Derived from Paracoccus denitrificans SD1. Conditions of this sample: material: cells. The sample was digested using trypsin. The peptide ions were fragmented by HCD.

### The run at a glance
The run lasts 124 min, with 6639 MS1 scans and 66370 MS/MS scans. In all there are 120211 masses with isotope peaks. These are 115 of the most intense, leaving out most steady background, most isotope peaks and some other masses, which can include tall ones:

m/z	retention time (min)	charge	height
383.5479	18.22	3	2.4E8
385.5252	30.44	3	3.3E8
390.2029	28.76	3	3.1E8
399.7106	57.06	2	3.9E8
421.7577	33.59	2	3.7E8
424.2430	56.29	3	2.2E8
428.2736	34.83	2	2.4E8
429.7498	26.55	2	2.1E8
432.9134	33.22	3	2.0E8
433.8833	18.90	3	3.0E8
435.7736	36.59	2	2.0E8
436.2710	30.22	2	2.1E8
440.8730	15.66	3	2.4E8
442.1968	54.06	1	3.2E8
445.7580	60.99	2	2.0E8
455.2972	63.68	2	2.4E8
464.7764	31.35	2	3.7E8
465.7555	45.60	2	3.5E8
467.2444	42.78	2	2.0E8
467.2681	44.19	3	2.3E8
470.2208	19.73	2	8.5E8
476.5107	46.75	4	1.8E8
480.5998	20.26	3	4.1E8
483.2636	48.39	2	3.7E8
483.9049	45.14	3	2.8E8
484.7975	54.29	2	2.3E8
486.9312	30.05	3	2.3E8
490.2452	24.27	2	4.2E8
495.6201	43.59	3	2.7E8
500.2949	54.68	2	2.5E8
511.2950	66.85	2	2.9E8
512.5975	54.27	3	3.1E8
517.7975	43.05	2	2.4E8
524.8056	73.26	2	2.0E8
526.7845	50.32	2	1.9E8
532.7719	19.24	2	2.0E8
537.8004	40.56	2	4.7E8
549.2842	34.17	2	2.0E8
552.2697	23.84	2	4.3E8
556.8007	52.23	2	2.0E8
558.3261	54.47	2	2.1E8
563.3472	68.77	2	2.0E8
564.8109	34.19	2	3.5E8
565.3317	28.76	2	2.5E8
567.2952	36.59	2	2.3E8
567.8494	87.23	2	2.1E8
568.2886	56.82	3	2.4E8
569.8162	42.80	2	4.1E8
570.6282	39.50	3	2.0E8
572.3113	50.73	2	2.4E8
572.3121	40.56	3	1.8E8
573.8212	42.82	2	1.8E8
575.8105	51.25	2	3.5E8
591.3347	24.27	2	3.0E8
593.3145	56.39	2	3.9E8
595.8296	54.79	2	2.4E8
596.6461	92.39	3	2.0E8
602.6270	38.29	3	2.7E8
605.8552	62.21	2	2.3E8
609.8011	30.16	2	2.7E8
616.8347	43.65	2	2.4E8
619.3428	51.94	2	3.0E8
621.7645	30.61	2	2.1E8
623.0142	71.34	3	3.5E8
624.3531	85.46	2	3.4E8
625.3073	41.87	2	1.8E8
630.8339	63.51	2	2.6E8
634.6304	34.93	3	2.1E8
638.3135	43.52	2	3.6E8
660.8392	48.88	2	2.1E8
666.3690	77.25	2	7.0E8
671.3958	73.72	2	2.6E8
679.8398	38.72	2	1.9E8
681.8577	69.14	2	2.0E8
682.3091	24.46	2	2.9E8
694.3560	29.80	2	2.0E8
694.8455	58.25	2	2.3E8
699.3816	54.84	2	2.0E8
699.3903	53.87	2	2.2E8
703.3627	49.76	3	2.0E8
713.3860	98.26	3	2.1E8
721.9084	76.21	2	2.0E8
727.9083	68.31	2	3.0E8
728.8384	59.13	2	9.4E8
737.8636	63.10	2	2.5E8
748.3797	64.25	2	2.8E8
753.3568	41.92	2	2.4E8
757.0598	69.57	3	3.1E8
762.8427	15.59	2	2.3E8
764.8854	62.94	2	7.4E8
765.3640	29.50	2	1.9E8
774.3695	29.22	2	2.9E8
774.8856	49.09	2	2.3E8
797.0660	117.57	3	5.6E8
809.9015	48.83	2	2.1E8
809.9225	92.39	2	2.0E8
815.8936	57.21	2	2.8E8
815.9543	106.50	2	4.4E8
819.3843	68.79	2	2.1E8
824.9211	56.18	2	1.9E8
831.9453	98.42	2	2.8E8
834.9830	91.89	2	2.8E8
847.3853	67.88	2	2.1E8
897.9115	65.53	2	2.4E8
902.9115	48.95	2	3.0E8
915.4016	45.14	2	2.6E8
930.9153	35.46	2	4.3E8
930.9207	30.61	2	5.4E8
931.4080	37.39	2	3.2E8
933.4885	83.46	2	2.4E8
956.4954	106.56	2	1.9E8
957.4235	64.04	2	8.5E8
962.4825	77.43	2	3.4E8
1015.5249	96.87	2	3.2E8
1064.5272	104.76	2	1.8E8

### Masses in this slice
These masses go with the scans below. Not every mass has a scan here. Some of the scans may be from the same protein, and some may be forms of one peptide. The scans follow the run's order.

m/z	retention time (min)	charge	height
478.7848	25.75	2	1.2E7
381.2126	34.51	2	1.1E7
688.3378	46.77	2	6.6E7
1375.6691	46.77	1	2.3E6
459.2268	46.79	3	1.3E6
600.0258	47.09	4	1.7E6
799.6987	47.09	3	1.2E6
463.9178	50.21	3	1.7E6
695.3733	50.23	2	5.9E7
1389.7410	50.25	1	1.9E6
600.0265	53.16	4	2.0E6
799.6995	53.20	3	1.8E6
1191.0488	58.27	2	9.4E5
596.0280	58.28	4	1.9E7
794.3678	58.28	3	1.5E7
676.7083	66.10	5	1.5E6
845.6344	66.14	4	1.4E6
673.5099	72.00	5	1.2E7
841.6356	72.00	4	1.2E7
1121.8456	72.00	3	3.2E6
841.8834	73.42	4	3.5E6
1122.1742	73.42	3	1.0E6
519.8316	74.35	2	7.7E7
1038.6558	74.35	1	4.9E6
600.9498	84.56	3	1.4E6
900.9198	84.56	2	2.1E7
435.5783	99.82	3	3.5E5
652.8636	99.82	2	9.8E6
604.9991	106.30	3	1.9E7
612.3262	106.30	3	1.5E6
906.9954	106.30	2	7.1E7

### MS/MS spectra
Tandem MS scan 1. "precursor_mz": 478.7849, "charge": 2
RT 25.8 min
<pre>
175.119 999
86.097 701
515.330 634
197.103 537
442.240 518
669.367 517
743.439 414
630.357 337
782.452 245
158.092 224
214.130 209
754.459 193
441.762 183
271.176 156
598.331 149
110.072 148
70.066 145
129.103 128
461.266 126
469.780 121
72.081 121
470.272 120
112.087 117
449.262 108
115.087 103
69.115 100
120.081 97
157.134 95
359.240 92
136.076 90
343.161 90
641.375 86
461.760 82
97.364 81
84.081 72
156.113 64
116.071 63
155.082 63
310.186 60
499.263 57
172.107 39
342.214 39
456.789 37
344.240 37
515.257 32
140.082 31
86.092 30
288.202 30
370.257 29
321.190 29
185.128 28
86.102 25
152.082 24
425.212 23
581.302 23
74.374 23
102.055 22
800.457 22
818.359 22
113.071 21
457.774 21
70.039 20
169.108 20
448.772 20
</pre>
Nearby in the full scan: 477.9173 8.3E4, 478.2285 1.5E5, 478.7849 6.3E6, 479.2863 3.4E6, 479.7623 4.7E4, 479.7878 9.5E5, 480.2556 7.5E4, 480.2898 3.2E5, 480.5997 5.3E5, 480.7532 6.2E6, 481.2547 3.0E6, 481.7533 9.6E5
Marked peaks:
175.119 → y1 +R
288.202 → y2 +I
359.240 → y3 +A
515.330 → y5 +GV
630.357 → y6 +D
743.439 → y7 +L
214.130 → b2 +GR
442.240 → b4 +LD
499.263 → b5 +G
598.331 → b6 +V
669.367 → b7 +A
782.452 → b8 +I
158.092 → y1-NH3
271.176 → y2-NH3
342.214 → y3-NH3
441.762 → y8-NH3++
197.103 → b2-NH3
310.186 → b3-NH3
425.212 → b4-NH3
581.302 → b6-NH3
641.375 → a7
754.459 → a8
469.780 → precursor-H2O++
470.272 → precursor-NH3++
157.134 → AI-CO internal
185.128 → AI internal
343.161 → DGVA internal
72.081 → immonium V
86.097 → immonium L/I
112.087 → immonium R-NH3
Best candidate: GRLDGVAIR, 99%
From: Glyceraldehyde-3-phosphate dehydrogenase (Pden_4465, A1BAI5)

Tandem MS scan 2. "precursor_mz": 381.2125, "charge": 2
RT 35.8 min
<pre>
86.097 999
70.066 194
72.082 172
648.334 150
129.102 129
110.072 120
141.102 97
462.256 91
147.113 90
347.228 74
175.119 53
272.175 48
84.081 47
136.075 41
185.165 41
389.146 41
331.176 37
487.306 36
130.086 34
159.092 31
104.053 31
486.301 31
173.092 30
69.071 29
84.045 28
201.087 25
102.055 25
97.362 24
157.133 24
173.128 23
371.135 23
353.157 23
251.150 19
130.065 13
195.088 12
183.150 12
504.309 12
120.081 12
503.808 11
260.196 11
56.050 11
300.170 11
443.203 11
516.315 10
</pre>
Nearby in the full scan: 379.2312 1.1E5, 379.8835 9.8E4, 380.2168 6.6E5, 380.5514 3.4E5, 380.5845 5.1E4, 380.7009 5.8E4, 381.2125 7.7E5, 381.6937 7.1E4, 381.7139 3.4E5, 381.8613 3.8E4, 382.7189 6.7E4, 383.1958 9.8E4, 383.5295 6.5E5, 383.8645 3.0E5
Marked peaks:
147.113 → y1 +K
260.196 → y2 +L
347.228 → y3 +S
173.092 → b2 +TA
129.102 → y1-H2O
130.086 → y1-NH3
84.081 → immonium K-NH3
86.097 → immonium L/I
Best candidate: TAANGSLK, 40%; alternatively another sequence or form, 60%
From: Glyceraldehyde-3-phosphate dehydrogenase (Pden_4465, A1BAI5), if the peptide is right

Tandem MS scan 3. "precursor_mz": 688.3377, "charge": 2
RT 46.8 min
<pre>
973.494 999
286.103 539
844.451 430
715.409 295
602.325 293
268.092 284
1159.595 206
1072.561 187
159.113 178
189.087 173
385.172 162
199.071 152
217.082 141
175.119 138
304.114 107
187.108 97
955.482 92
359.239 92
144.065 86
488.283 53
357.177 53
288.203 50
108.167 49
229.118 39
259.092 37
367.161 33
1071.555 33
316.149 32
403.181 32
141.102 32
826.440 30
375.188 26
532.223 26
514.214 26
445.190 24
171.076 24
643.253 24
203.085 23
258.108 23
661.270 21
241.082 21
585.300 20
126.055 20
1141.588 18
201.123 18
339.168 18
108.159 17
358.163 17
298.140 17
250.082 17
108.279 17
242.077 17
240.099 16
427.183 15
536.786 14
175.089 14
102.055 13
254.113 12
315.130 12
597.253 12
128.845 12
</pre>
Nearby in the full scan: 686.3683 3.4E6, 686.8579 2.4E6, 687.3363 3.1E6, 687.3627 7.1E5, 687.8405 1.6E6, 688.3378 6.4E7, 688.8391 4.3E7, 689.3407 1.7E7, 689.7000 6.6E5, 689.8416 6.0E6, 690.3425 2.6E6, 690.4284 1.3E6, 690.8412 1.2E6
Marked peaks:
175.119 → y1 +R
288.203 → y2 +I
359.239 → y3 +A
488.283 → y4 +E
602.325 → y5 +N
715.409 → y6 +I
844.451 → y7 +E
973.494 → y8 +E
1072.561 → y9 +V
536.786 → y9++
1159.595 → y10 +S
217.082 → b2 +DT
304.114 → b3 +S
403.181 → b4 +V
532.223 → b5 +E
661.270 → b6 +E
585.300 → y5-NH3
826.440 → y7-H2O
955.482 → y8-H2O
1141.588 → y10-H2O
199.071 → b2-H2O
286.103 → b3-H2O
385.172 → b4-H2O
514.214 → b5-H2O
643.253 → b6-H2O
189.087 → a2
375.188 → a4
159.113 → SV-CO internal
187.108 → SV internal
201.123 → VE-CO internal
229.118 → VE internal
241.082 → EE-H2O internal
259.092 → EE internal
298.140 → SVE-H2O internal
315.130 → NEA internal
316.149 → SVE internal
339.168 → EIN-H2O internal
357.177 → EIN internal
358.163 → VEE internal
445.190 → SVEE internal
102.055 → immonium E
Best candidate: DTSVEEINEAIR, 99%
From: Glyceraldehyde-3-phosphate dehydrogenase (Pden_4465, A1BAI5)

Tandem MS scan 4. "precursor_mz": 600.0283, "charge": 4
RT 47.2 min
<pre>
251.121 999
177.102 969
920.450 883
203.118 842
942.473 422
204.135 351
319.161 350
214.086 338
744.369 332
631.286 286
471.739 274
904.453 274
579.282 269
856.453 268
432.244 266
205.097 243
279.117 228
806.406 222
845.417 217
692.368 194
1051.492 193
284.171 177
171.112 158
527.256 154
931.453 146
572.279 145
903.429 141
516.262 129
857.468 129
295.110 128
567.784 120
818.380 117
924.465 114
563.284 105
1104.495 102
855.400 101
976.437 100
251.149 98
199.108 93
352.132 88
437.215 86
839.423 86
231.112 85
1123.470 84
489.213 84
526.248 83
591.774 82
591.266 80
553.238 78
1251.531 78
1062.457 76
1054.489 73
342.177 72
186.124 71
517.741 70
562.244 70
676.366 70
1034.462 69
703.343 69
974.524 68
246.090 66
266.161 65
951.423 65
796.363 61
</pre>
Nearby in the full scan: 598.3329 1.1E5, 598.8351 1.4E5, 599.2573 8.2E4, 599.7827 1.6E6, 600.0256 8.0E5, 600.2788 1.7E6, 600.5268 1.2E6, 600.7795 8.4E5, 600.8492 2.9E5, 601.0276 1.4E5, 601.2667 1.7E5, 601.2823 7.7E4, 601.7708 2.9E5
Marked peaks:
284.171 → y2 +HK
516.262 → y4 +TM
631.286 → y5 +D
744.369 → y6 +L
845.417 → y7 +T
942.473 → y8 +P
471.739 → y8++
205.097 → b2 +GF
352.132 → b3 +M[+15.9949]
266.161 → y2-H2O
924.465 → y8-H2O
527.256 → y9-NH3++
177.102 → a2
Best candidate: GFM[+15.9949]TTIHSYTGDQPTLDTMHK, 90%
From: Glyceraldehyde-3-phosphate dehydrogenase (Pden_4465, A1BAI5)

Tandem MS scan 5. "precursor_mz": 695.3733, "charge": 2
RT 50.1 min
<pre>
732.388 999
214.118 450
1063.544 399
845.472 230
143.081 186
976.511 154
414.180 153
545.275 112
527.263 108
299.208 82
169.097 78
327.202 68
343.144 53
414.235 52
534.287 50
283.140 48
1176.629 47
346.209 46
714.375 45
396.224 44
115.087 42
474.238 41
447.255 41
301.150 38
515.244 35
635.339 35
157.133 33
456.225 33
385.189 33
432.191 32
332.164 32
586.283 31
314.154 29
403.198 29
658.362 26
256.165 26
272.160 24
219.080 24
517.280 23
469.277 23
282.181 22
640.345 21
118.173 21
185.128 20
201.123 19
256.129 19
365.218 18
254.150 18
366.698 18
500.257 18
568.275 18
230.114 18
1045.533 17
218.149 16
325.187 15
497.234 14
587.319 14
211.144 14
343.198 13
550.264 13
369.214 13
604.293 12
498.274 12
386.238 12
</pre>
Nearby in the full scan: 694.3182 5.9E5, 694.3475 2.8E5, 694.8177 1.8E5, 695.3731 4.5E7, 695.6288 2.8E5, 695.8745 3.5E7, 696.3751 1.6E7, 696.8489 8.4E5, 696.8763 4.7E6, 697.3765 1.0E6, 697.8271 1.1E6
Marked peaks:
218.149 → y2 +AK
346.209 → y4 +GA
447.255 → y5 +T
534.287 → y6 +S
635.339 → y7 +T
732.388 → y8 +P
366.698 → y8++
845.472 → y9 +I
976.511 → y10 +M
1063.544 → y11 +S
1176.629 → y12 +L
143.081 → b2 +AA
214.118 → b3 +A
327.202 → b4 +L
414.235 → b5 +S
545.275 → b6 +M
658.362 → b7 +I
201.123 → y2-NH3
272.160 → y3-NH3
714.375 → y8-H2O
1045.533 → y11-H2O
396.224 → b5-H2O
527.263 → b6-H2O
640.345 → b7-H2O
115.087 → a2
299.208 → a4
386.238 → a5
517.280 → a6
157.133 → AL-CO internal
185.128 → AL internal
211.144 → IP internal
219.080 → SM internal
230.114 → TGA internal
256.165 → AAL internal
301.150 → TGAA internal
314.154 → LSM-H2O internal
332.164 → LSM internal
343.198 → AALS internal
403.198 → ALSM internal
515.244 → PTSTGA internal
Best candidate: AAALSMIPTSTGAAK, 99%
From: Glyceraldehyde-3-phosphate dehydrogenase (Pden_4465, A1BAI5)

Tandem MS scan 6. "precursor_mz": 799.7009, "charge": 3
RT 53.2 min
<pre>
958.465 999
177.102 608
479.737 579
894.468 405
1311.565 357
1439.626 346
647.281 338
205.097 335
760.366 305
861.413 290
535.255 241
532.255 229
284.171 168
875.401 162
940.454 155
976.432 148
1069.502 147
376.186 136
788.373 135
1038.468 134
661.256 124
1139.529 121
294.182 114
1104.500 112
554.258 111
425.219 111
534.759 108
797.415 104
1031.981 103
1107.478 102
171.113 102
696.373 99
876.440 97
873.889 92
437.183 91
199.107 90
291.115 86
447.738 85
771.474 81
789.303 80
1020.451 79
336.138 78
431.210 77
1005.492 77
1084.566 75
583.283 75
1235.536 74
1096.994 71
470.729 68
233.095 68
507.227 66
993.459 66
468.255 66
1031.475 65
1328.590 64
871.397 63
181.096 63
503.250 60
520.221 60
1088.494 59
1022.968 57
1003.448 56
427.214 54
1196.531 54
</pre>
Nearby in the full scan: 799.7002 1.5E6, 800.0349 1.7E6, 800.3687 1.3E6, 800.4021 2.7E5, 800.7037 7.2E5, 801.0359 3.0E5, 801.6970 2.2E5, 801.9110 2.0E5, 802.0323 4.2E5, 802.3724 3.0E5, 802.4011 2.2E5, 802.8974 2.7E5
Marked peaks:
284.171 → y2 +HK
431.210 → y3 +M[+15.9949]
532.255 → y4 +T
647.281 → y5 +D
760.366 → y6 +L
861.413 → y7 +T
958.465 → y8 +P
479.737 → y8++
873.889 → y15++
1031.475 → y18++ +TTI
1096.994 → y19++ +M
205.097 → b2 +GF
336.138 → b3 +M
437.183 → b4 +T
788.373 → b7 +TIH
875.401 → b8 +S
1038.468 → b9 +Y
1139.529 → b10 +T
1196.531 → b11 +G
1311.565 → b12 +D
1439.626 → b13 +Q
468.255 → y4-CH4SO
583.283 → y5-CH4SO
797.415 → y7-CH4SO
894.468 → y8-CH4SO
940.454 → y8-H2O
447.738 → y8-CH4SO++
470.729 → y8-H2O++
1069.502 → y9-NH3
534.759 → y9-H2O++
535.255 → y9-NH3++
1022.968 → y18-NH3++
1088.494 → y19-NH3++
520.221 → b5-H2O
1020.451 → b9-H2O
177.102 → a2
171.113 → PT-CO internal
181.096 → PT-H2O internal
199.107 → PT internal
233.095 → MT internal
1031.981 → y18++ isotope
Best candidate: GFMTTIHSYTGDQPTLDTM[+15.9949]HK, 99%
From: Glyceraldehyde-3-phosphate dehydrogenase (Pden_4465, A1BAI5)

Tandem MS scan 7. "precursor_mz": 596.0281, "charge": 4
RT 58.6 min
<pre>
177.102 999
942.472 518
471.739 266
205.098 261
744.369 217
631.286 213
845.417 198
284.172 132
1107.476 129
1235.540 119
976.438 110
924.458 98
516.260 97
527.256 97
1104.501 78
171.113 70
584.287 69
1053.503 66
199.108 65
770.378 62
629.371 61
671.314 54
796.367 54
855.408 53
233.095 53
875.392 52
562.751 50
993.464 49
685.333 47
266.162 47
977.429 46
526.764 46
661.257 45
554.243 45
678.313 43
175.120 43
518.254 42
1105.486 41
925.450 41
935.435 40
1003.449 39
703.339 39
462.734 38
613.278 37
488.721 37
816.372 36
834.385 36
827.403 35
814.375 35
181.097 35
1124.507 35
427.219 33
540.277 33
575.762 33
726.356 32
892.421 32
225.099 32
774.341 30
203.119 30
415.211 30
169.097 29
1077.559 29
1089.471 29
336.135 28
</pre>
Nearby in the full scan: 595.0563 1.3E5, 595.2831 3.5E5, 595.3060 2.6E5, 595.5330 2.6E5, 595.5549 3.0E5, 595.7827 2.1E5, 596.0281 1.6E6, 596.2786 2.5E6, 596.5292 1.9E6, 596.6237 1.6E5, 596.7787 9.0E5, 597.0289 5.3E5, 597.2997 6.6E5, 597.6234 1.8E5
Relative to scan 6, this peptide measures about 16.00 Da lighter. Recurring here: scan 6's b2, b3 and y2. Moved by the same mass: that scan's y3 to 415.211, y4 to 516.260, y5 to 631.286, y6 to 744.369, y7 to 845.417.
Marked peaks:
284.172 → y2 +HK
415.211 → y3 +M
516.260 → y4 +T
631.286 → y5 +D
744.369 → y6 +L
845.417 → y7 +T
942.472 → y8 +P
471.739 → y8++
205.098 → b2 +GF
336.135 → b3 +M
266.162 → y2-H2O
613.278 → y5-H2O
726.356 → y6-H2O
827.403 → y7-H2O
924.458 → y8-H2O
925.450 → y8-NH3
462.734 → y8-H2O++
1053.503 → y9-NH3
526.764 → y9-H2O++
527.256 → y9-NH3++
177.102 → a2
171.113 → PT-CO internal
181.097 → PT-H2O internal
199.108 → PT internal
225.099 → HS internal
233.095 → MT internal
427.219 → PTLD internal
Best candidate: GFMTTIHSYTGDQPTLDTMHK, 99%
From: Glyceraldehyde-3-phosphate dehydrogenase (Pden_4465, A1BAI5)

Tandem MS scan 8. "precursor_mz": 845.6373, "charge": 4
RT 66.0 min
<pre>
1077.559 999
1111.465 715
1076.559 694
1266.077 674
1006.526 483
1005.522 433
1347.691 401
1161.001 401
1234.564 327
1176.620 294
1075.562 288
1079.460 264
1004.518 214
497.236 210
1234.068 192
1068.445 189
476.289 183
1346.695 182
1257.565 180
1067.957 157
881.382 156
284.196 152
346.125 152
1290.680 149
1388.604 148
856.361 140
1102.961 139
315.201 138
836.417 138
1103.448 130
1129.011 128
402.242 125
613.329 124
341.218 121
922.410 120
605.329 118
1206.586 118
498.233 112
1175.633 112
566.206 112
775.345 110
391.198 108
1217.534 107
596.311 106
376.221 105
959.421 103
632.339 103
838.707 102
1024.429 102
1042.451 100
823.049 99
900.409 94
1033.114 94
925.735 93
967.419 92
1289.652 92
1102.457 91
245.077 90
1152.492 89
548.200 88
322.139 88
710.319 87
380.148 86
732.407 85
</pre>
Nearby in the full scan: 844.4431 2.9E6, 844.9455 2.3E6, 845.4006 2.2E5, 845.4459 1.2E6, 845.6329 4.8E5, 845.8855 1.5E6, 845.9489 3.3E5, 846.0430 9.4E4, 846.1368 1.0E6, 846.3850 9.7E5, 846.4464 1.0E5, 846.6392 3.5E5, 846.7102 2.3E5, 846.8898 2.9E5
Marked peaks:
376.221 → y3 +QTK
775.345 → y6 +HM[+15.9949]D
922.410 → y7 +F
710.319 → y12++
1024.429 → y17++
1067.957 → y18++ +S
1111.465 → y19++ +S
1161.001 → y20++ +V
1217.534 → y21++ +L
1266.077 → y22++ +P
925.735 → y24+++ +DE
959.421 → y25+++ +T
284.196 → b3 +GIL
341.218 → b4 +G
605.329 → b6 +YT
1079.460 → y19-CH4SO++
1102.457 → y19-H2O++
1102.961 → y19-NH3++
1152.492 → y20-NH3++
1234.068 → y22-CH4SO++
1257.565 → y22-NH3++
322.139 → GYT internal
346.125 → TDE internal
380.148 → YTD internal
1234.564 → y22-CH4SO++ isotope
Best candidate: GILGYTDEPLVSSDFNHDSHSSVFHM[+15.9949]DQTK, 90%
From: Glyceraldehyde-3-phosphate dehydrogenase (Pden_4465, A1BAI5)

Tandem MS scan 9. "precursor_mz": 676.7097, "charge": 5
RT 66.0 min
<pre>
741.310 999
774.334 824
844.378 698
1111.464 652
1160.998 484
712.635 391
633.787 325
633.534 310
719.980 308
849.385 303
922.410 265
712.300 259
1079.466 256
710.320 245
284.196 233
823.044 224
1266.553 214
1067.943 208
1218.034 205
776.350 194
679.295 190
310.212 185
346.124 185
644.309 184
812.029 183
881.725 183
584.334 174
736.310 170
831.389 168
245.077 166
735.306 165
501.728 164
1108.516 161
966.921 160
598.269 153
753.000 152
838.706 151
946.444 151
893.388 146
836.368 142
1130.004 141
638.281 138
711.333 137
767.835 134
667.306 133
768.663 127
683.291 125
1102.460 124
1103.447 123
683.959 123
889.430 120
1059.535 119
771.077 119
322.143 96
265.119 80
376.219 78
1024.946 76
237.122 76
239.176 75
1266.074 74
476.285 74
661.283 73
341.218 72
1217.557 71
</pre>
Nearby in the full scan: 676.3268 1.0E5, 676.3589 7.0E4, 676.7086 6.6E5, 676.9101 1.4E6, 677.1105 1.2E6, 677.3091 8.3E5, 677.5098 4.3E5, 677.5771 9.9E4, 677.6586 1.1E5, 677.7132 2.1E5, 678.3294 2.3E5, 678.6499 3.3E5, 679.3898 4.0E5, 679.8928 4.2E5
The same neutral mass as scan 8, in a different charge state and at about the same time. Recurring here: that scan's y3, y7, y12++, y18++, y19++, y20++, y21++ and y22++.
Marked peaks:
376.219 → y3 +QTK
638.281 → y5 +M[+15.9949]D
922.410 → y7 +FH
1108.516 → y9 +SV
598.269 → y10++ +S
710.320 → y12++ +SH
767.835 → y13++ +D
836.368 → y14++ +H
893.388 → y15++ +N
966.921 → y16++ +F
683.291 → y17+++ +D
1067.943 → y18++ +S
712.300 → y18+++
1111.464 → y19++ +S
741.310 → y19+++
1160.998 → y20++ +V
774.334 → y20+++
1217.557 → y21++ +L
812.029 → y21+++
1266.074 → y22++ +P
844.378 → y22+++
284.196 → b3 +GIL
341.218 → b4 +G
946.444 → b9
1059.535 → b10 +L
237.122 → y4-H2O++
1079.466 → y19-CH4SO++
1102.460 → y19-H2O++
831.389 → b8-H2O
245.077 → DE internal
265.119 → YT internal
310.212 → PLV internal
322.143 → GYT internal
346.124 → TDE internal
712.635 → y18+++ isotope
Best candidate: GILGYTDEPLVSSDFNHDSHSSVFHM[+15.9949]DQTK, 99%
From: Glyceraldehyde-3-phosphate dehydrogenase (Pden_4465, A1BAI5)

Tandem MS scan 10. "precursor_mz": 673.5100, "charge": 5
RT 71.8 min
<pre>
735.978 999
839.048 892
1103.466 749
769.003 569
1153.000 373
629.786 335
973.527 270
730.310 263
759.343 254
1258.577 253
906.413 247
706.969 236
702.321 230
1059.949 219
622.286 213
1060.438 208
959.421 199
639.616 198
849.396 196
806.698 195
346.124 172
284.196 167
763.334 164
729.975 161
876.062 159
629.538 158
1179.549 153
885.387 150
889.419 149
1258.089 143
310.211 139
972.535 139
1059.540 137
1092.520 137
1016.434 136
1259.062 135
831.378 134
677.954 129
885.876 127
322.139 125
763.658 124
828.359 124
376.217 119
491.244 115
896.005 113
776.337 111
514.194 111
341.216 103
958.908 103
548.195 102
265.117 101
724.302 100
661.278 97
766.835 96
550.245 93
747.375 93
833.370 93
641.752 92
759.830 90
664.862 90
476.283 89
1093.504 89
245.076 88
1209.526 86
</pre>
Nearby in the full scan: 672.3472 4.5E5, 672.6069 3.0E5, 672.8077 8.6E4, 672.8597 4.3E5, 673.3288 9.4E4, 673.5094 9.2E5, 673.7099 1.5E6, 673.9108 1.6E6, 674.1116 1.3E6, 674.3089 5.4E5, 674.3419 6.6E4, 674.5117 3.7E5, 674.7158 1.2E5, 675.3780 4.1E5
Compared with scan 9, this peptide measures about 16.00 Da lighter. Shared peaks include scan 9's b3, b4, b10 and y3. Moved by the same mass, divided by the ion's charge: that scan's y5 to 622.286, y7 to 906.413, y9 to 1092.520, y12++ to 702.321, y13++ to 759.830.
Marked peaks:
376.217 → y3 +QTK
491.244 → y4 +D
622.286 → y5 +M
759.343 → y6 +H
906.413 → y7 +F
1092.520 → y9 +SV
1179.549 → y10 +S
702.321 → y12++ +SH
759.830 → y13++ +D
828.359 → y14++ +H
885.387 → y15++ +N
958.908 → y16++ +F
639.616 → y16+++
1016.434 → y17++ +D
677.954 → y17+++
1059.949 → y18++ +S
706.969 → y18+++
1103.466 → y19++ +S
735.978 → y19+++
1153.000 → y20++ +V
769.003 → y20+++
1209.526 → y21++ +L
806.698 → y21+++
839.048 → y22+++ +P
284.196 → b3 +GIL
341.216 → b4 +G
849.396 → b8
1059.540 → b10 +PL
831.378 → b8-H2O
245.076 → DE internal
265.117 → YT internal
310.211 → PLV internal
322.139 → GYT internal
346.124 → TDE internal
Best candidate: GILGYTDEPLVSSDFNHDSHSSVFHMDQTK, 99%
From: Glyceraldehyde-3-phosphate dehydrogenase (Pden_4465, A1BAI5)

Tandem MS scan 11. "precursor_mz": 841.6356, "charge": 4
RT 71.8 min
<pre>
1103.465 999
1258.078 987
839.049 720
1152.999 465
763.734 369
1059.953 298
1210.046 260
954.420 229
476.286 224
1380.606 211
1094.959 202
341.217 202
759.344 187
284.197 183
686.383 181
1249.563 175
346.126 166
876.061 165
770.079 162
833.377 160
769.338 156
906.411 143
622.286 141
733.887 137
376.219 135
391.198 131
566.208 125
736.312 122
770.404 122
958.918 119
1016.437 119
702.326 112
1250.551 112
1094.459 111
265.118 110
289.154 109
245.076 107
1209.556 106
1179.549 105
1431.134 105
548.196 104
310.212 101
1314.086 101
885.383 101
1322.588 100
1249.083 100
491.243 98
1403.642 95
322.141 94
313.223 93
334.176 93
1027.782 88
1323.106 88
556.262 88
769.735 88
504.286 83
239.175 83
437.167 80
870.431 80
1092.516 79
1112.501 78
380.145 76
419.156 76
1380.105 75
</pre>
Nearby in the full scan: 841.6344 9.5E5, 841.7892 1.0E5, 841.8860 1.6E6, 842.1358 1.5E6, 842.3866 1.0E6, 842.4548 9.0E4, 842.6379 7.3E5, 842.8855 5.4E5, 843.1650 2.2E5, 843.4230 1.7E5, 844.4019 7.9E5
The same neutral mass as scan 10, in a different charge state and at about the same time. The peaks in common include scan 10's y12++, y15++, y16++, y17++, y18++, y19++, y20++ and y22+++.
Marked peaks:
376.219 → y3 +QTK
491.243 → y4 +D
622.286 → y5 +M
759.344 → y6 +H
906.411 → y7 +F
1092.516 → y9 +SV
1179.549 → y10 +S
1403.642 → y12 +SH
702.326 → y12++
885.383 → y15++ +NHD
958.918 → y16++ +F
1016.437 → y17++ +D
1059.953 → y18++ +S
1103.465 → y19++ +S
1152.999 → y20++ +V
1209.556 → y21++ +L
1258.078 → y22++ +P
839.049 → y22+++
1322.588 → y23++ +E
1380.105 → y24++ +D
284.197 → b3 +GIL
341.217 → b4 +G
504.286 → b5 +Y
1094.459 → y19-H2O++
1094.959 → y19-NH3++
1249.563 → y22-NH3++
1314.086 → y23-NH3++
313.223 → a4
476.286 → a5
245.076 → DE internal
265.118 → YT internal
310.212 → PLV internal
322.141 → GYT internal
334.176 → LGY internal
346.126 → TDE internal
380.145 → YTD internal
437.167 → GYTD internal
1380.606 → y24++ isotope
Best candidate: GILGYTDEPLVSSDFNHDSHSSVFHMDQTK, 99%
From: Glyceraldehyde-3-phosphate dehydrogenase (Pden_4465, A1BAI5)

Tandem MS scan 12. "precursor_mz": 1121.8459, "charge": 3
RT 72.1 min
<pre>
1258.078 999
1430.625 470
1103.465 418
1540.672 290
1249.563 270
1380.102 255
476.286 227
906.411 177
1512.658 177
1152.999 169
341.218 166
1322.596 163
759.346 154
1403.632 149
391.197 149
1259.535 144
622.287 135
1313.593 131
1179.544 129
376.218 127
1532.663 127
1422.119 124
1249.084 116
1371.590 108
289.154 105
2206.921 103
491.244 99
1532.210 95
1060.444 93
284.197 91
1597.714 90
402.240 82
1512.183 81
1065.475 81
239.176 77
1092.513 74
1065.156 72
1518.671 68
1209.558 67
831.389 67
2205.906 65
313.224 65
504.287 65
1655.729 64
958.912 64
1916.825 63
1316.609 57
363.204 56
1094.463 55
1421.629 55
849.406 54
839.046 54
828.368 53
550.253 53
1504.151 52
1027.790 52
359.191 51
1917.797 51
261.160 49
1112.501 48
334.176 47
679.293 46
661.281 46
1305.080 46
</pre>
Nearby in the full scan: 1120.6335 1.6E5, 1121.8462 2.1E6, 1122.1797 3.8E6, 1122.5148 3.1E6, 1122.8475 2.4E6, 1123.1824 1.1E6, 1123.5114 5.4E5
The same neutral mass as scan 10, in a different charge state and at about the same time. Recurring here: scan 10's y6, y7, y9, y10, y14++, y16++, y19++ and y20++.
Marked peaks:
376.218 → y3 +QTK
491.244 → y4 +D
622.287 → y5 +M
759.346 → y6 +H
906.411 → y7 +F
1092.513 → y9 +SV
1179.544 → y10 +S
1316.609 → y11 +H
1403.632 → y12 +S
1518.671 → y13 +D
1655.729 → y14 +H
828.368 → y14++
1916.825 → y16 +FN
958.912 → y16++
2205.906 → y19 +SSD
1103.465 → y19++
1152.999 → y20++ +V
1209.558 → y21++ +L
1258.078 → y22++ +P
1322.596 → y23++ +E
1380.102 → y24++ +D
1430.625 → y25++ +T
1512.183 → y26++ +Y
1540.672 → y27++ +G
284.197 → b3 +GIL
341.218 → b4 +G
504.287 → b5 +Y
849.406 → b8 +TDE
359.191 → y3-NH3
1094.463 → y19-H2O++
1249.084 → y22-H2O++
1249.563 → y22-NH3++
1313.593 → y23-H2O++
1371.590 → y24-NH3++
1421.629 → y25-H2O++
1422.119 → y25-NH3++
831.389 → b8-H2O
313.224 → a4
476.286 → a5
334.176 → LGY internal
2206.921 → y19 isotope
Best candidate: GILGYTDEPLVSSDFNHDSHSSVFHMDQTK, 99%
From: Glyceraldehyde-3-phosphate dehydrogenase (Pden_4465, A1BAI5)

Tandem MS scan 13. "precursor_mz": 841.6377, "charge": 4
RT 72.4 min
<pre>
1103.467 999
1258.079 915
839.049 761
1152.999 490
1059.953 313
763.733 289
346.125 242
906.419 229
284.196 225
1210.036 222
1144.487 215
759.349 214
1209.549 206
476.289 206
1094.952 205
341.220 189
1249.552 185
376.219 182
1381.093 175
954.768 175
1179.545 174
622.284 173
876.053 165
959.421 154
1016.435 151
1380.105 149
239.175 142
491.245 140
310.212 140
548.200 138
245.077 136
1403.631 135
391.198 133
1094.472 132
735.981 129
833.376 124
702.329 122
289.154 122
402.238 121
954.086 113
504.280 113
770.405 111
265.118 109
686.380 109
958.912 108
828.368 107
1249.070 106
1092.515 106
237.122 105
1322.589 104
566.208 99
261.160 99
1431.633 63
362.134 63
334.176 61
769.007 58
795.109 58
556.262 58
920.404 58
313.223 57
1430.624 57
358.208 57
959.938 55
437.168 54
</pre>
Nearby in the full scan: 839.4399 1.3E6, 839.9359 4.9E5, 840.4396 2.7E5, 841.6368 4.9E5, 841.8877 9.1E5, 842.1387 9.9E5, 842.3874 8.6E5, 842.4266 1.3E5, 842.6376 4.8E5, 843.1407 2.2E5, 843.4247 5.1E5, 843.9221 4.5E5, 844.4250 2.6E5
Same neutral mass as scan 12, at another charge and at about the same time. Shared peaks include that scan's y16++, y19++, y20++, y21++, y22++, y23++, y24++ and y25++.
Marked peaks:
376.219 → y3 +QTK
491.245 → y4 +D
622.284 → y5 +M
759.349 → y6 +H
906.419 → y7 +F
1092.515 → y9 +SV
1179.545 → y10 +S
1403.631 → y12 +SH
702.329 → y12++
828.368 → y14++ +HD
958.912 → y16++ +FN
1016.435 → y17++ +D
1059.953 → y18++ +S
1103.467 → y19++ +S
735.981 → y19+++
1152.999 → y20++ +V
769.007 → y20+++
1209.549 → y21++ +L
1258.079 → y22++ +P
839.049 → y22+++
1322.589 → y23++ +E
1380.105 → y24++ +D
920.404 → y24+++
1430.624 → y25++ +T
954.086 → y25+++
284.196 → b3 +GIL
341.220 → b4 +G
504.280 → b5 +Y
358.208 → y3-H2O
237.122 → y4-H2O++
1094.472 → y19-H2O++
1094.952 → y19-NH3++
1144.487 → y20-NH3++
1249.070 → y22-H2O++
1249.552 → y22-NH3++
313.223 → a4
476.289 → a5
245.077 → DE internal
265.118 → YT internal
310.212 → PLV internal
334.176 → LGY internal
346.125 → TDE internal
437.168 → GYTD internal
959.421 → y16++ isotope
Best candidate: GILGYTDEPLVSSDFNHDSHSSVFHMDQTK, 99%
From: Glyceraldehyde-3-phosphate dehydrogenase (Pden_4465, A1BAI5)

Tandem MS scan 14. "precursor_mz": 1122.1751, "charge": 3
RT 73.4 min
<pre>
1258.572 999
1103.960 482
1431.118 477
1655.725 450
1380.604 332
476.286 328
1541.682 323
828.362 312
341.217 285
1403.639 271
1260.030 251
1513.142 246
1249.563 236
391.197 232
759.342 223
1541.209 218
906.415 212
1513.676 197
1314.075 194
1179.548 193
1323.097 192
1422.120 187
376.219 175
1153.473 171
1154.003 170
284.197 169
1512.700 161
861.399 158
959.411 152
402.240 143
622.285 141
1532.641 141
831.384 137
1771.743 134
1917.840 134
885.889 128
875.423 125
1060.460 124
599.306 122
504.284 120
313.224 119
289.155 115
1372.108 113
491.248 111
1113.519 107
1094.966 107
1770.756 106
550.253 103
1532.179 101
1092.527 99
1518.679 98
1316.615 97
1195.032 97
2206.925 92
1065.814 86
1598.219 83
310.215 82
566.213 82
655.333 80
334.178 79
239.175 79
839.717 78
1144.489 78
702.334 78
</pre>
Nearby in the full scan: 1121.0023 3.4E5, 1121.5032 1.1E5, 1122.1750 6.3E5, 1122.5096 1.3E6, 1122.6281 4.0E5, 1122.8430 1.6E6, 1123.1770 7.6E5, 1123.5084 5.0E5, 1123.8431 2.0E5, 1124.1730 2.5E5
Against scan 13, this peptide measures about 0.98 Da heavier. The peaks in common include scan 13's y5, y6, y7, y9, y10, y12, y12++ and y14++. Shifted by that mass, divided by the ion's charge: scan 13's y16++ to 959.411, y18++ to 1060.460, y19++ to 1103.960, y20++ to 1153.473, y22++ to 1258.572.
Marked peaks:
376.219 → y3 +QTK
491.248 → y4 +D
622.285 → y5 +M
759.342 → y6 +H
906.415 → y7 +F
1092.527 → y9 +SV
1179.548 → y10 +S
1316.615 → y11 +H
1403.639 → y12 +S
702.334 → y12++
1518.679 → y13 +D
1655.725 → y14 +H
828.362 → y14++
1770.756 → y15 +N[+0.9840]
885.889 → y15++
1917.840 → y16 +F
959.411 → y16++
1060.460 → y18++ +SD
2206.925 → y19 +S
1103.960 → y19++
1153.473 → y20++ +V
1258.572 → y22++ +PL
1323.097 → y23++ +E
1380.604 → y24++ +D
1431.118 → y25++ +T
284.197 → b3 +GIL
341.217 → b4 +G
504.284 → b5 +Y
1372.108 → b25++
1094.966 → y19-H2O++
1144.489 → y20-H2O++
1249.563 → y22-H2O++
1314.075 → y23-H2O++
1422.120 → y25-H2O++
1532.179 → y27-H2O++
1532.641 → y27-NH3++
831.384 → b8-H2O
313.224 → a4
476.286 → a5
310.215 → PLV internal
334.178 → LGY internal
599.306 → PLVSSD internal
Best candidate: GILGYTDEPLVSSDFN[+0.9840]HDSHSSVFHMDQTK, 99%
From: Glyceraldehyde-3-phosphate dehydrogenase (Pden_4465, A1BAI5)

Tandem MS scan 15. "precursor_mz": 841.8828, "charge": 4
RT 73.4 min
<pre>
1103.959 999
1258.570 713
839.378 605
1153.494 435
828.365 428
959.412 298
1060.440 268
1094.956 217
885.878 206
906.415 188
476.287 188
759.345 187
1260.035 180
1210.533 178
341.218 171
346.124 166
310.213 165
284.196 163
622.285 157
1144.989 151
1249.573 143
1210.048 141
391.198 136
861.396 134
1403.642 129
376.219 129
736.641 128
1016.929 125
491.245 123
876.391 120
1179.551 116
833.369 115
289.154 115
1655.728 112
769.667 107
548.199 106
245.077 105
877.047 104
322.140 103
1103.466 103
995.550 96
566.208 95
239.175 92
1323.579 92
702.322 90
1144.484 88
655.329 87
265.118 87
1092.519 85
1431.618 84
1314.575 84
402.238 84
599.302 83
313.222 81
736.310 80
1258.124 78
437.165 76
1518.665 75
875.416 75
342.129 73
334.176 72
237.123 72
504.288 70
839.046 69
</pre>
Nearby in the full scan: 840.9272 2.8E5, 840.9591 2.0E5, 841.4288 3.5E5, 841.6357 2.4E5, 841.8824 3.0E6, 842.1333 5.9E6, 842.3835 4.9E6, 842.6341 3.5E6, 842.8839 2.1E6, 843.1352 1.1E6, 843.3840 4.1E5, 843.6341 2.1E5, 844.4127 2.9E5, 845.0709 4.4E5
The same neutral mass as scan 14, in a different charge state and at about the same time. Shared peaks include that scan's y14, y14++, y15++, y16++, y18++, y19++, y20++ and y22++.
Marked peaks:
376.219 → y3 +QTK
491.245 → y4 +D
622.285 → y5 +M
759.345 → y6 +H
906.415 → y7 +F
1092.519 → y9 +SV
1179.551 → y10 +S
1403.642 → y12 +SH
702.322 → y12++
1518.665 → y13 +D
1655.728 → y14 +H
828.365 → y14++
885.878 → y15++ +N[+0.9840]
959.412 → y16++ +F
1016.929 → y17++ +D
1060.440 → y18++ +S
1103.959 → y19++ +S
736.310 → y19+++
1153.494 → y20++ +V
1210.048 → y21++ +L
1258.570 → y22++ +P
839.378 → y22+++
284.196 → b3 +GIL
341.218 → b4 +G
504.288 → b5 +Y
237.123 → y4-H2O++
1094.956 → y19-H2O++
1144.484 → y20-H2O++
1144.989 → y20-NH3++
1314.575 → y23-NH3++
313.222 → a4
476.287 → a5
245.077 → DE internal
265.118 → YT internal
310.213 → PLV internal
322.140 → GYT internal
334.176 → LGY internal
342.129 → DEP internal
346.124 → TDE internal
437.165 → GYTD internal
599.302 → PLVSSD internal
736.641 → y19+++ isotope
Best candidate: GILGYTDEPLVSSDFN[+0.9840]HDSHSSVFHMDQTK, 98%
From: Glyceraldehyde-3-phosphate dehydrogenase (Pden_4465, A1BAI5)

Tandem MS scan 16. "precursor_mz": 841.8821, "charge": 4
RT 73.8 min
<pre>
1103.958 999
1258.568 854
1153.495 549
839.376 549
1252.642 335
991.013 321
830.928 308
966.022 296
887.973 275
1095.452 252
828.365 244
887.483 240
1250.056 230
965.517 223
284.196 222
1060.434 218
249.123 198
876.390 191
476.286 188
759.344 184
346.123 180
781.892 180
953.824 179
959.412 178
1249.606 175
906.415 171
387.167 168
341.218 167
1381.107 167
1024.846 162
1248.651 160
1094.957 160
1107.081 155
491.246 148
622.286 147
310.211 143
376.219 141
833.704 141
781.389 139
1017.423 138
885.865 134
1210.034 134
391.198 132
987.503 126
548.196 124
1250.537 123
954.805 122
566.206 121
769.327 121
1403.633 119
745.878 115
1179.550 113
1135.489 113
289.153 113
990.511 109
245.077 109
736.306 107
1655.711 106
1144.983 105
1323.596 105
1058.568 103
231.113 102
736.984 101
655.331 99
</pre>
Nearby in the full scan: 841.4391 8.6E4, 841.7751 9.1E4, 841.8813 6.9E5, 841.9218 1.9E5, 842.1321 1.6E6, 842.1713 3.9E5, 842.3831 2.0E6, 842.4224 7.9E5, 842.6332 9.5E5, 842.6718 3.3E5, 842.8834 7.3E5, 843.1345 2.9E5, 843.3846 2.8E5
The same precursor as scan 15 and at about the same time. Recurring here: scan 15's y16++, y18++, y19++, y19+++, y20++, y21++, y22++ and y22+++.
Marked peaks:
376.219 → y3 +QTK
491.246 → y4 +D
622.286 → y5 +M
759.344 → y6 +H
906.415 → y7 +F
1179.550 → y10 +SSV
1403.633 → y12 +SH
1655.711 → y14 +HD
828.365 → y14++
959.412 → y16++ +FN[+0.9840]
1060.434 → y18++ +SD
1103.958 → y19++ +S
736.306 → y19+++
1153.495 → y20++ +V
769.327 → y20+++
1210.034 → y21++ +L
1258.568 → y22++ +P
839.376 → y22+++
284.196 → b3 +GIL
341.218 → b4 +G
1094.957 → y19-H2O++
1095.452 → y19-NH3++
1144.983 → y20-NH3++
1250.056 → y22-NH3++
245.077 → DE internal
310.211 → PLV internal
346.123 → TDE internal
Best candidate: GILGYTDEPLVSSDFN[+0.9840]HDSHSSVFHMDQTK, 98%
From: Glyceraldehyde-3-phosphate dehydrogenase (Pden_4465, A1BAI5)

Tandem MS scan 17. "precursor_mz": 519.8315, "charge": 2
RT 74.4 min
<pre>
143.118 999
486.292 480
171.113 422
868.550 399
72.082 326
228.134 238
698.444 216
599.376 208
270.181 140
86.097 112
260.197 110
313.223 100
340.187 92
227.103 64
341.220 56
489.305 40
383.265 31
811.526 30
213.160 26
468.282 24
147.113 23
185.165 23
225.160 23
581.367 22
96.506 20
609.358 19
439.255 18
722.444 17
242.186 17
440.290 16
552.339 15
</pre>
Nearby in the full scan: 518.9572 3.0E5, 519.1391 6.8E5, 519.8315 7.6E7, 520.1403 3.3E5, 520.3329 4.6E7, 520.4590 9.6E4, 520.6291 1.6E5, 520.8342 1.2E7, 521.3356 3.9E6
Marked peaks:
147.113 → y1 +K
260.197 → y2 +L
486.292 → y4 +PE
599.376 → y5 +L
698.444 → y6 +V
811.526 → y7 +L
868.550 → y8 +G
171.113 → b2 +AV
228.134 → b3 +G
341.220 → b4 +L
440.290 → b5 +V
242.186 → y2-H2O
468.282 → y4-H2O
581.367 → y5-H2O
143.118 → a2
313.223 → a4
185.165 → LV-CO internal
213.160 → LV internal
227.103 → PE internal
270.181 → VGL internal
340.187 → LPE internal
383.265 → GLVL internal
439.255 → VLPE internal
72.082 → immonium V
86.097 → immonium L/I
Best candidate: AVGLVLPELK, 99%
From: Glyceraldehyde-3-phosphate dehydrogenase (Pden_4465, A1BAI5)

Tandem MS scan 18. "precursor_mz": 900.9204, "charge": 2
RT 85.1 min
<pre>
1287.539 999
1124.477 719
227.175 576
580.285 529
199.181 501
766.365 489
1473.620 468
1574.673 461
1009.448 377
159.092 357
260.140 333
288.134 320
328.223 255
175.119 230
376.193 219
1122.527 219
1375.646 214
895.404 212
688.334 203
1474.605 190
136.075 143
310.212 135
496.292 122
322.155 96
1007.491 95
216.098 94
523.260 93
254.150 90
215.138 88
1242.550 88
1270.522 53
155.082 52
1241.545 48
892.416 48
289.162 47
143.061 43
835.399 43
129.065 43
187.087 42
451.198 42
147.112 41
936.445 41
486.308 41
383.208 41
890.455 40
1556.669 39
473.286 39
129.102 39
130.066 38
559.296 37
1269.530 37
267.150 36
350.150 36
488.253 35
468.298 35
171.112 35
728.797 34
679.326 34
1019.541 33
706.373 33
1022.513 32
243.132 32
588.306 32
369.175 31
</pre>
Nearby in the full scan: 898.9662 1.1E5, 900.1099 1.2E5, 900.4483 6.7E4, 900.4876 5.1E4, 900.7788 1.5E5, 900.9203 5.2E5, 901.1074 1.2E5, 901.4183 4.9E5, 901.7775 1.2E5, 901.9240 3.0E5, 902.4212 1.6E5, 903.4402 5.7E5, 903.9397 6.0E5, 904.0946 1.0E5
Marked peaks:
175.119 → y1 +R
289.162 → y2 +N
376.193 → y3 +S
523.260 → y4 +F
580.285 → y5 +G
766.365 → y6 +W
895.404 → y7 +E
1009.448 → y8 +N
1124.477 → y9 +D
1287.539 → y10 +Y
1473.620 → y11 +W
1574.673 → y12 +T
227.175 → b2 +IL
328.223 → b3 +T
1269.530 → y10-H2O
1270.522 → y10-NH3
728.797 → y11-NH3++
1556.669 → y12-H2O
310.212 → b3-H2O
496.292 → b4-H2O
199.181 → a2
215.138 → LT internal
260.140 → TW-CO internal
288.134 → TW internal
322.155 → WY-CO internal
350.150 → WY internal
451.198 → TWY internal
136.075 → immonium Y
159.092 → immonium W
Best candidate: ILTWYDNEWGFSNR, 99%
From: Glyceraldehyde-3-phosphate dehydrogenase (Pden_4465, A1BAI5)

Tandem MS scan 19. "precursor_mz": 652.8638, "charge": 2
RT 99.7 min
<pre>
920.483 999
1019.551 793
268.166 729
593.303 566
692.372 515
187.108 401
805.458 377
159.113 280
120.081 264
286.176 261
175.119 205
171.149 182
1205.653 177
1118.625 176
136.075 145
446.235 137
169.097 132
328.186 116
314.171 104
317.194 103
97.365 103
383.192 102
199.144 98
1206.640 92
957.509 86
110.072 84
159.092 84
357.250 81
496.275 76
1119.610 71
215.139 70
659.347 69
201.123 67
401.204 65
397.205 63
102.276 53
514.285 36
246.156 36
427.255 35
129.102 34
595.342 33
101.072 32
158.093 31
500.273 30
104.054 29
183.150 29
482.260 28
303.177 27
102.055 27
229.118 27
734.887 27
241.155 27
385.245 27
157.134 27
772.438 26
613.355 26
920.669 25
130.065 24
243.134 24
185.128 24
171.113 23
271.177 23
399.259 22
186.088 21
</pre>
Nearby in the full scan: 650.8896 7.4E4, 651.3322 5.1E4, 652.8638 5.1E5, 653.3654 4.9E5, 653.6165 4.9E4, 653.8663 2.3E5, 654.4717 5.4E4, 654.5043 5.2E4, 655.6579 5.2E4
Marked peaks:
175.119 → y1 +R
246.156 → y2 +A
317.194 → y3 +A
446.235 → y4 +E
593.303 → y5 +F
692.372 → y6 +V
805.458 → y7 +L
920.483 → y8 +D
1019.551 → y9 +V
1118.625 → y10 +V
1205.653 → y11 +S
187.108 → b2 +VS
286.176 → b3 +V
385.245 → b4 +V
500.273 → b5 +D
613.355 → b6 +L
158.093 → y1-NH3
169.097 → b2-H2O
268.166 → b3-H2O
482.260 → b5-H2O
595.342 → b6-H2O
159.113 → a2
357.250 → a4
171.149 → VV-CO internal
199.144 → VV internal
201.123 → DL-CO internal
229.118 → DL internal
314.171 → VVD internal
328.186 → VDL internal
401.204 → SVVD internal
427.255 → VVDL internal
102.055 → immonium E
120.081 → immonium F
Best candidate: VSVVDLVFEAAR, 99%
From: Glyceraldehyde-3-phosphate dehydrogenase (Pden_4465, A1BAI5)

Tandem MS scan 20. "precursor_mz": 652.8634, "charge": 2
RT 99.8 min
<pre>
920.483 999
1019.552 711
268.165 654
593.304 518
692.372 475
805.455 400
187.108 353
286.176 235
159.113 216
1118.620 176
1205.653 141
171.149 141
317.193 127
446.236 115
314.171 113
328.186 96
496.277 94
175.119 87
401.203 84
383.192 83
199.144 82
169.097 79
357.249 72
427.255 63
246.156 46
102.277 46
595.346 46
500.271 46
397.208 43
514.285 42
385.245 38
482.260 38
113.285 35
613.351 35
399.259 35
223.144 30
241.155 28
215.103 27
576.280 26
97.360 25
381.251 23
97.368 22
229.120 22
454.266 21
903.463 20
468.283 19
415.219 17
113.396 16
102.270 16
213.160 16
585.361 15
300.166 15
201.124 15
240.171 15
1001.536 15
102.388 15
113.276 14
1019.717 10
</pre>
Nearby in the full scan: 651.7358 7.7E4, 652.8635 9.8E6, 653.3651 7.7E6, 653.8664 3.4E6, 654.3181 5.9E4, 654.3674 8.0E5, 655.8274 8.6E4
The same precursor as scan 19 and at about the same time. Recurring here: that scan's y4, y5, y6, y7, y8, y9, y10 and y11.
Marked peaks:
175.119 → y1 +R
246.156 → y2 +A
317.193 → y3 +A
446.236 → y4 +E
593.304 → y5 +F
692.372 → y6 +V
805.455 → y7 +L
920.483 → y8 +D
1019.552 → y9 +V
1118.620 → y10 +V
1205.653 → y11 +S
187.108 → b2 +VS
286.176 → b3 +V
385.245 → b4 +V
500.271 → b5 +D
613.351 → b6 +L
300.166 → y3-NH3
576.280 → y5-NH3
903.463 → y8-NH3
1001.536 → y9-H2O
169.097 → b2-H2O
268.165 → b3-H2O
482.260 → b5-H2O
595.346 → b6-H2O
159.113 → a2
357.249 → a4
585.361 → a6
171.149 → VV-CO internal
199.144 → VV internal
201.124 → DL-CO internal
213.160 → LV internal
215.103 → VD internal
229.120 → DL internal
314.171 → VVD internal
328.186 → VDL internal
401.203 → SVVD internal
427.255 → VVDL internal
Best candidate: VSVVDLVFEAAR, 99%
From: Glyceraldehyde-3-phosphate dehydrogenase (Pden_4465, A1BAI5)

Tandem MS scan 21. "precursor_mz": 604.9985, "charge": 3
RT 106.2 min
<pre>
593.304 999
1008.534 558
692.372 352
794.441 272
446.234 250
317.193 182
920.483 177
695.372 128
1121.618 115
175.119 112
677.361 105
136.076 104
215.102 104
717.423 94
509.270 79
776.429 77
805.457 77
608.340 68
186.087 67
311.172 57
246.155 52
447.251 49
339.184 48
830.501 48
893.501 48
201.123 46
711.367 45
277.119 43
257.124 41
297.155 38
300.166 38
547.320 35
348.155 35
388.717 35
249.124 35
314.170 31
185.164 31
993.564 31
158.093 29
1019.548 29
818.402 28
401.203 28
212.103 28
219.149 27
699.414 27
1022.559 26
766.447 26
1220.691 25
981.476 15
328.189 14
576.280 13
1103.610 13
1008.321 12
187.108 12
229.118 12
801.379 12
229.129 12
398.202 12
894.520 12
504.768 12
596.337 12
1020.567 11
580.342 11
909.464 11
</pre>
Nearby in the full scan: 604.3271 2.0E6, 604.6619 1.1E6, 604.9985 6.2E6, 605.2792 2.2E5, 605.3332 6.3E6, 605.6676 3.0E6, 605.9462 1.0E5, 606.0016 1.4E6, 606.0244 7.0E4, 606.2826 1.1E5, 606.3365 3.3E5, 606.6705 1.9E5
Compared with scan 19, the neutral mass is about 508.26 Da heavier. The peaks in common include that scan's y2, y3, y4, y5, y6, y7, y8 and y9. Shifted by that mass: scan 19's b2 to 695.372 (b7 here), b3 to 794.441 (b8 here), b4 to 893.501 (b9 here), b5 to 1008.534 (b10 here), b6 to 1121.618 (b11 here).
Marked peaks:
175.119 → y1 +R
246.155 → y2 +A
317.193 → y3 +A
446.234 → y4 +E
593.304 → y5 +F
297.155 → y5++
692.372 → y6 +V
805.457 → y7 +L
920.483 → y8 +D
1019.548 → y9 +V
509.270 → b5
608.340 → b6 +V
695.372 → b7 +S
794.441 → b8 +V
893.501 → b9 +V
1008.534 → b10 +D
1121.618 → b11 +L
1220.691 → b12 +V
158.093 → y1-NH3
229.129 → y2-NH3
300.166 → y3-NH3
576.280 → y5-NH3
677.361 → b7-H2O
776.429 → b8-H2O
1103.610 → b11-H2O
580.342 → a6
766.447 → a8
187.108 → VS internal
201.123 → DL-CO internal
212.103 → PN internal
215.102 → VD internal
229.118 → DL internal
249.124 → FE-CO internal
277.119 → FE internal
311.172 → PNV internal
314.170 → VVD internal
328.189 → VDL internal
348.155 → FEA internal
398.202 → PNVS internal
401.203 → SVVD internal
596.337 → PNVSVV internal
Best candidate: VPTPNVSVVDLVFEAAR, 98%
From: Glyceraldehyde-3-phosphate dehydrogenase (Pden_4465, A1BAI5)

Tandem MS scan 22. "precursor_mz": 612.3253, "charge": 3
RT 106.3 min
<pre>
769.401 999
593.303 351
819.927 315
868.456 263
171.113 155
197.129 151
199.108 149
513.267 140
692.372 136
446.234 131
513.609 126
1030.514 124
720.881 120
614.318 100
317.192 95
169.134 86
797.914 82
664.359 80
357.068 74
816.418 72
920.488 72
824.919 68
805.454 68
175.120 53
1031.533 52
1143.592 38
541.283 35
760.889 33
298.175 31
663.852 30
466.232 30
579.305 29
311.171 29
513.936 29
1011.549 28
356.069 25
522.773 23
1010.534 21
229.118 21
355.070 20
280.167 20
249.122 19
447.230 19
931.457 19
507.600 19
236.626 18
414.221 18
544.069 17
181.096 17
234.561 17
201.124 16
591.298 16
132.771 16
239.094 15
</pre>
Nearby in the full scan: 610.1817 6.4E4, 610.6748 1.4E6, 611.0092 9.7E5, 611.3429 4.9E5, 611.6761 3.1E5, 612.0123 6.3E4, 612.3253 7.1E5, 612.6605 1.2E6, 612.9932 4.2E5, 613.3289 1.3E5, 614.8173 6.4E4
Marked peaks: none made
Best candidate: no confident match

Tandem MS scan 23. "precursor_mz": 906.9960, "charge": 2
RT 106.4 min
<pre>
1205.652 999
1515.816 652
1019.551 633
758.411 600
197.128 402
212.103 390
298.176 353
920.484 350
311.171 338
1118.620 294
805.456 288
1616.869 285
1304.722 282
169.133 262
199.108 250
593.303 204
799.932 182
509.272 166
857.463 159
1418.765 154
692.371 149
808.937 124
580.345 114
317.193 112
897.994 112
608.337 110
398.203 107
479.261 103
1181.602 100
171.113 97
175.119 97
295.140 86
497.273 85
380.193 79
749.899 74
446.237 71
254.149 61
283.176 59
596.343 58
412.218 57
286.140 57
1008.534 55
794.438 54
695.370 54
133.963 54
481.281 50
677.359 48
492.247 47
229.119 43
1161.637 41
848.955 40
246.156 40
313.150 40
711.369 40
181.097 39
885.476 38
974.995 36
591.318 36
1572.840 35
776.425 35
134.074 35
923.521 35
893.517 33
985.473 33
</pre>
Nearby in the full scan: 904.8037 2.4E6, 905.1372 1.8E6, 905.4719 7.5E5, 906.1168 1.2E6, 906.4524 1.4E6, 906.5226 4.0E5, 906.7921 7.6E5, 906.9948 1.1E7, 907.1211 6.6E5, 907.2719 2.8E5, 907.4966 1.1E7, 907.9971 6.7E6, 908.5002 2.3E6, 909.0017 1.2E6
Same neutral mass as scan 21, at another charge and at about the same time. Shared peaks include scan 21's y2, y3, y4, y5, y6, y7, y8 and y9.
Marked peaks:
175.119 → y1 +R
246.156 → y2 +A
317.193 → y3 +A
446.237 → y4 +E
593.303 → y5 +F
692.371 → y6 +V
805.456 → y7 +L
920.484 → y8 +D
1019.551 → y9 +V
1118.620 → y10 +V
1205.652 → y11 +S
1304.722 → y12 +V
1418.765 → y13 +N
1515.816 → y14 +P
758.411 → y14++
1616.869 → y15 +T
808.937 → y15++
857.463 → y16++ +P
197.128 → b2 +VP
298.176 → b3 +T
509.272 → b5 +PN
608.337 → b6 +V
695.370 → b7 +S
794.438 → b8 +V
1008.534 → b10 +VD
749.899 → y14-NH3++
799.932 → y15-H2O++
848.955 → y16-NH3++
492.247 → b5-NH3
591.318 → b6-NH3
677.359 → b7-H2O
776.425 → b8-H2O
169.133 → a2
580.345 → a6
897.994 → precursor-H2O++
171.113 → PT-CO internal
181.097 → PT-H2O internal
199.108 → PT internal
212.103 → PN internal
229.119 → DL internal
295.140 → TPN-H2O internal
311.171 → PNV internal
313.150 → TPN internal
398.203 → PNVS internal
412.218 → TPNV internal
497.273 → PNVSV internal
596.343 → PNVSVV internal
Best candidate: VPTPNVSVVDLVFEAAR, 99%
From: Glyceraldehyde-3-phosphate dehydrogenase (Pden_4465, A1BAI5)

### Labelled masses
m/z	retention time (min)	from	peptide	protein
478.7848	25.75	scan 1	GRLDGVAIR	Glyceraldehyde-3-phosphate dehydrogenase (A1BAI5)
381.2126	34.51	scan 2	TAANGSLK (only a guess)	Glyceraldehyde-3-phosphate dehydrogenase (A1BAI5), if the peptide is right
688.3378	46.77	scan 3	DTSVEEINEAIR	Glyceraldehyde-3-phosphate dehydrogenase (A1BAI5)
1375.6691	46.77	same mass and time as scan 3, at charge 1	DTSVEEINEAIR	Glyceraldehyde-3-phosphate dehydrogenase (A1BAI5)
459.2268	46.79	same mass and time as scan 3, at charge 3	DTSVEEINEAIR	Glyceraldehyde-3-phosphate dehydrogenase (A1BAI5)
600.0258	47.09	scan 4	GFM[+15.9949]TTIHSYTGDQPTLDTMHK	Glyceraldehyde-3-phosphate dehydrogenase (A1BAI5)
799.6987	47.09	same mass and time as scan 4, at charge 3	GFM[+15.9949]TTIHSYTGDQPTLDTMHK	Glyceraldehyde-3-phosphate dehydrogenase (A1BAI5)
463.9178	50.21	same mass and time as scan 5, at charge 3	AAALSMIPTSTGAAK	Glyceraldehyde-3-phosphate dehydrogenase (A1BAI5)
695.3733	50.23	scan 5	AAALSMIPTSTGAAK	Glyceraldehyde-3-phosphate dehydrogenase (A1BAI5)
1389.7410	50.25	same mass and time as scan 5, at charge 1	AAALSMIPTSTGAAK	Glyceraldehyde-3-phosphate dehydrogenase (A1BAI5)
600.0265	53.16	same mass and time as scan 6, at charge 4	GFMTTIHSYTGDQPTLDTM[+15.9949]HK	Glyceraldehyde-3-phosphate dehydrogenase (A1BAI5)
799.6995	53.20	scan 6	GFMTTIHSYTGDQPTLDTM[+15.9949]HK	Glyceraldehyde-3-phosphate dehydrogenase (A1BAI5)
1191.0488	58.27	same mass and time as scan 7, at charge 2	GFMTTIHSYTGDQPTLDTMHK	Glyceraldehyde-3-phosphate dehydrogenase (A1BAI5)
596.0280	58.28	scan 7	GFMTTIHSYTGDQPTLDTMHK	Glyceraldehyde-3-phosphate dehydrogenase (A1BAI5)
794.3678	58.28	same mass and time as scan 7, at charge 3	GFMTTIHSYTGDQPTLDTMHK	Glyceraldehyde-3-phosphate dehydrogenase (A1BAI5)
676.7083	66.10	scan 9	GILGYTDEPLVSSDFNHDSHSSVFHM[+15.9949]DQTK	Glyceraldehyde-3-phosphate dehydrogenase (A1BAI5)
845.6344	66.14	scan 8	GILGYTDEPLVSSDFNHDSHSSVFHM[+15.9949]DQTK	Glyceraldehyde-3-phosphate dehydrogenase (A1BAI5)
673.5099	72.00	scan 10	GILGYTDEPLVSSDFNHDSHSSVFHMDQTK	Glyceraldehyde-3-phosphate dehydrogenase (A1BAI5)
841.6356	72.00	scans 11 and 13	GILGYTDEPLVSSDFNHDSHSSVFHMDQTK	Glyceraldehyde-3-phosphate dehydrogenase (A1BAI5)
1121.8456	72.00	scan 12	GILGYTDEPLVSSDFNHDSHSSVFHMDQTK	Glyceraldehyde-3-phosphate dehydrogenase (A1BAI5)
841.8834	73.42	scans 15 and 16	GILGYTDEPLVSSDFN[+0.9840]HDSHSSVFHMDQTK	Glyceraldehyde-3-phosphate dehydrogenase (A1BAI5)
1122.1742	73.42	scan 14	GILGYTDEPLVSSDFN[+0.9840]HDSHSSVFHMDQTK	Glyceraldehyde-3-phosphate dehydrogenase (A1BAI5)
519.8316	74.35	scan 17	AVGLVLPELK	Glyceraldehyde-3-phosphate dehydrogenase (A1BAI5)
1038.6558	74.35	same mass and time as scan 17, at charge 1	AVGLVLPELK	Glyceraldehyde-3-phosphate dehydrogenase (A1BAI5)
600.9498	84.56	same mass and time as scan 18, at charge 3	ILTWYDNEWGFSNR	Glyceraldehyde-3-phosphate dehydrogenase (A1BAI5)
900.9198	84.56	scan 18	ILTWYDNEWGFSNR	Glyceraldehyde-3-phosphate dehydrogenase (A1BAI5)
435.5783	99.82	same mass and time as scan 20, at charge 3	VSVVDLVFEAAR	Glyceraldehyde-3-phosphate dehydrogenase (A1BAI5)
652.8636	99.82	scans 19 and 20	VSVVDLVFEAAR	Glyceraldehyde-3-phosphate dehydrogenase (A1BAI5)
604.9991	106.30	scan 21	VPTPNVSVVDLVFEAAR	Glyceraldehyde-3-phosphate dehydrogenase (A1BAI5)
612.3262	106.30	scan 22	unknown	-
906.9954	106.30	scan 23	VPTPNVSVVDLVFEAAR	Glyceraldehyde-3-phosphate dehydrogenase (A1BAI5)

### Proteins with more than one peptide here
- Scans 1, 3, 4, 5, 6, 7, 8, 9, 10, 11, 12, 13, 14, 15, 16, 17, 18, 19, 20, 21 and 23: 9 peptides of Glyceraldehyde-3-phosphate dehydrogenase (Pden_4465, A1BAI5). These scans cover residues 172-192, 199-261, 270-299 and 308-321 of its 333 residues. Scan 2 may belong here too.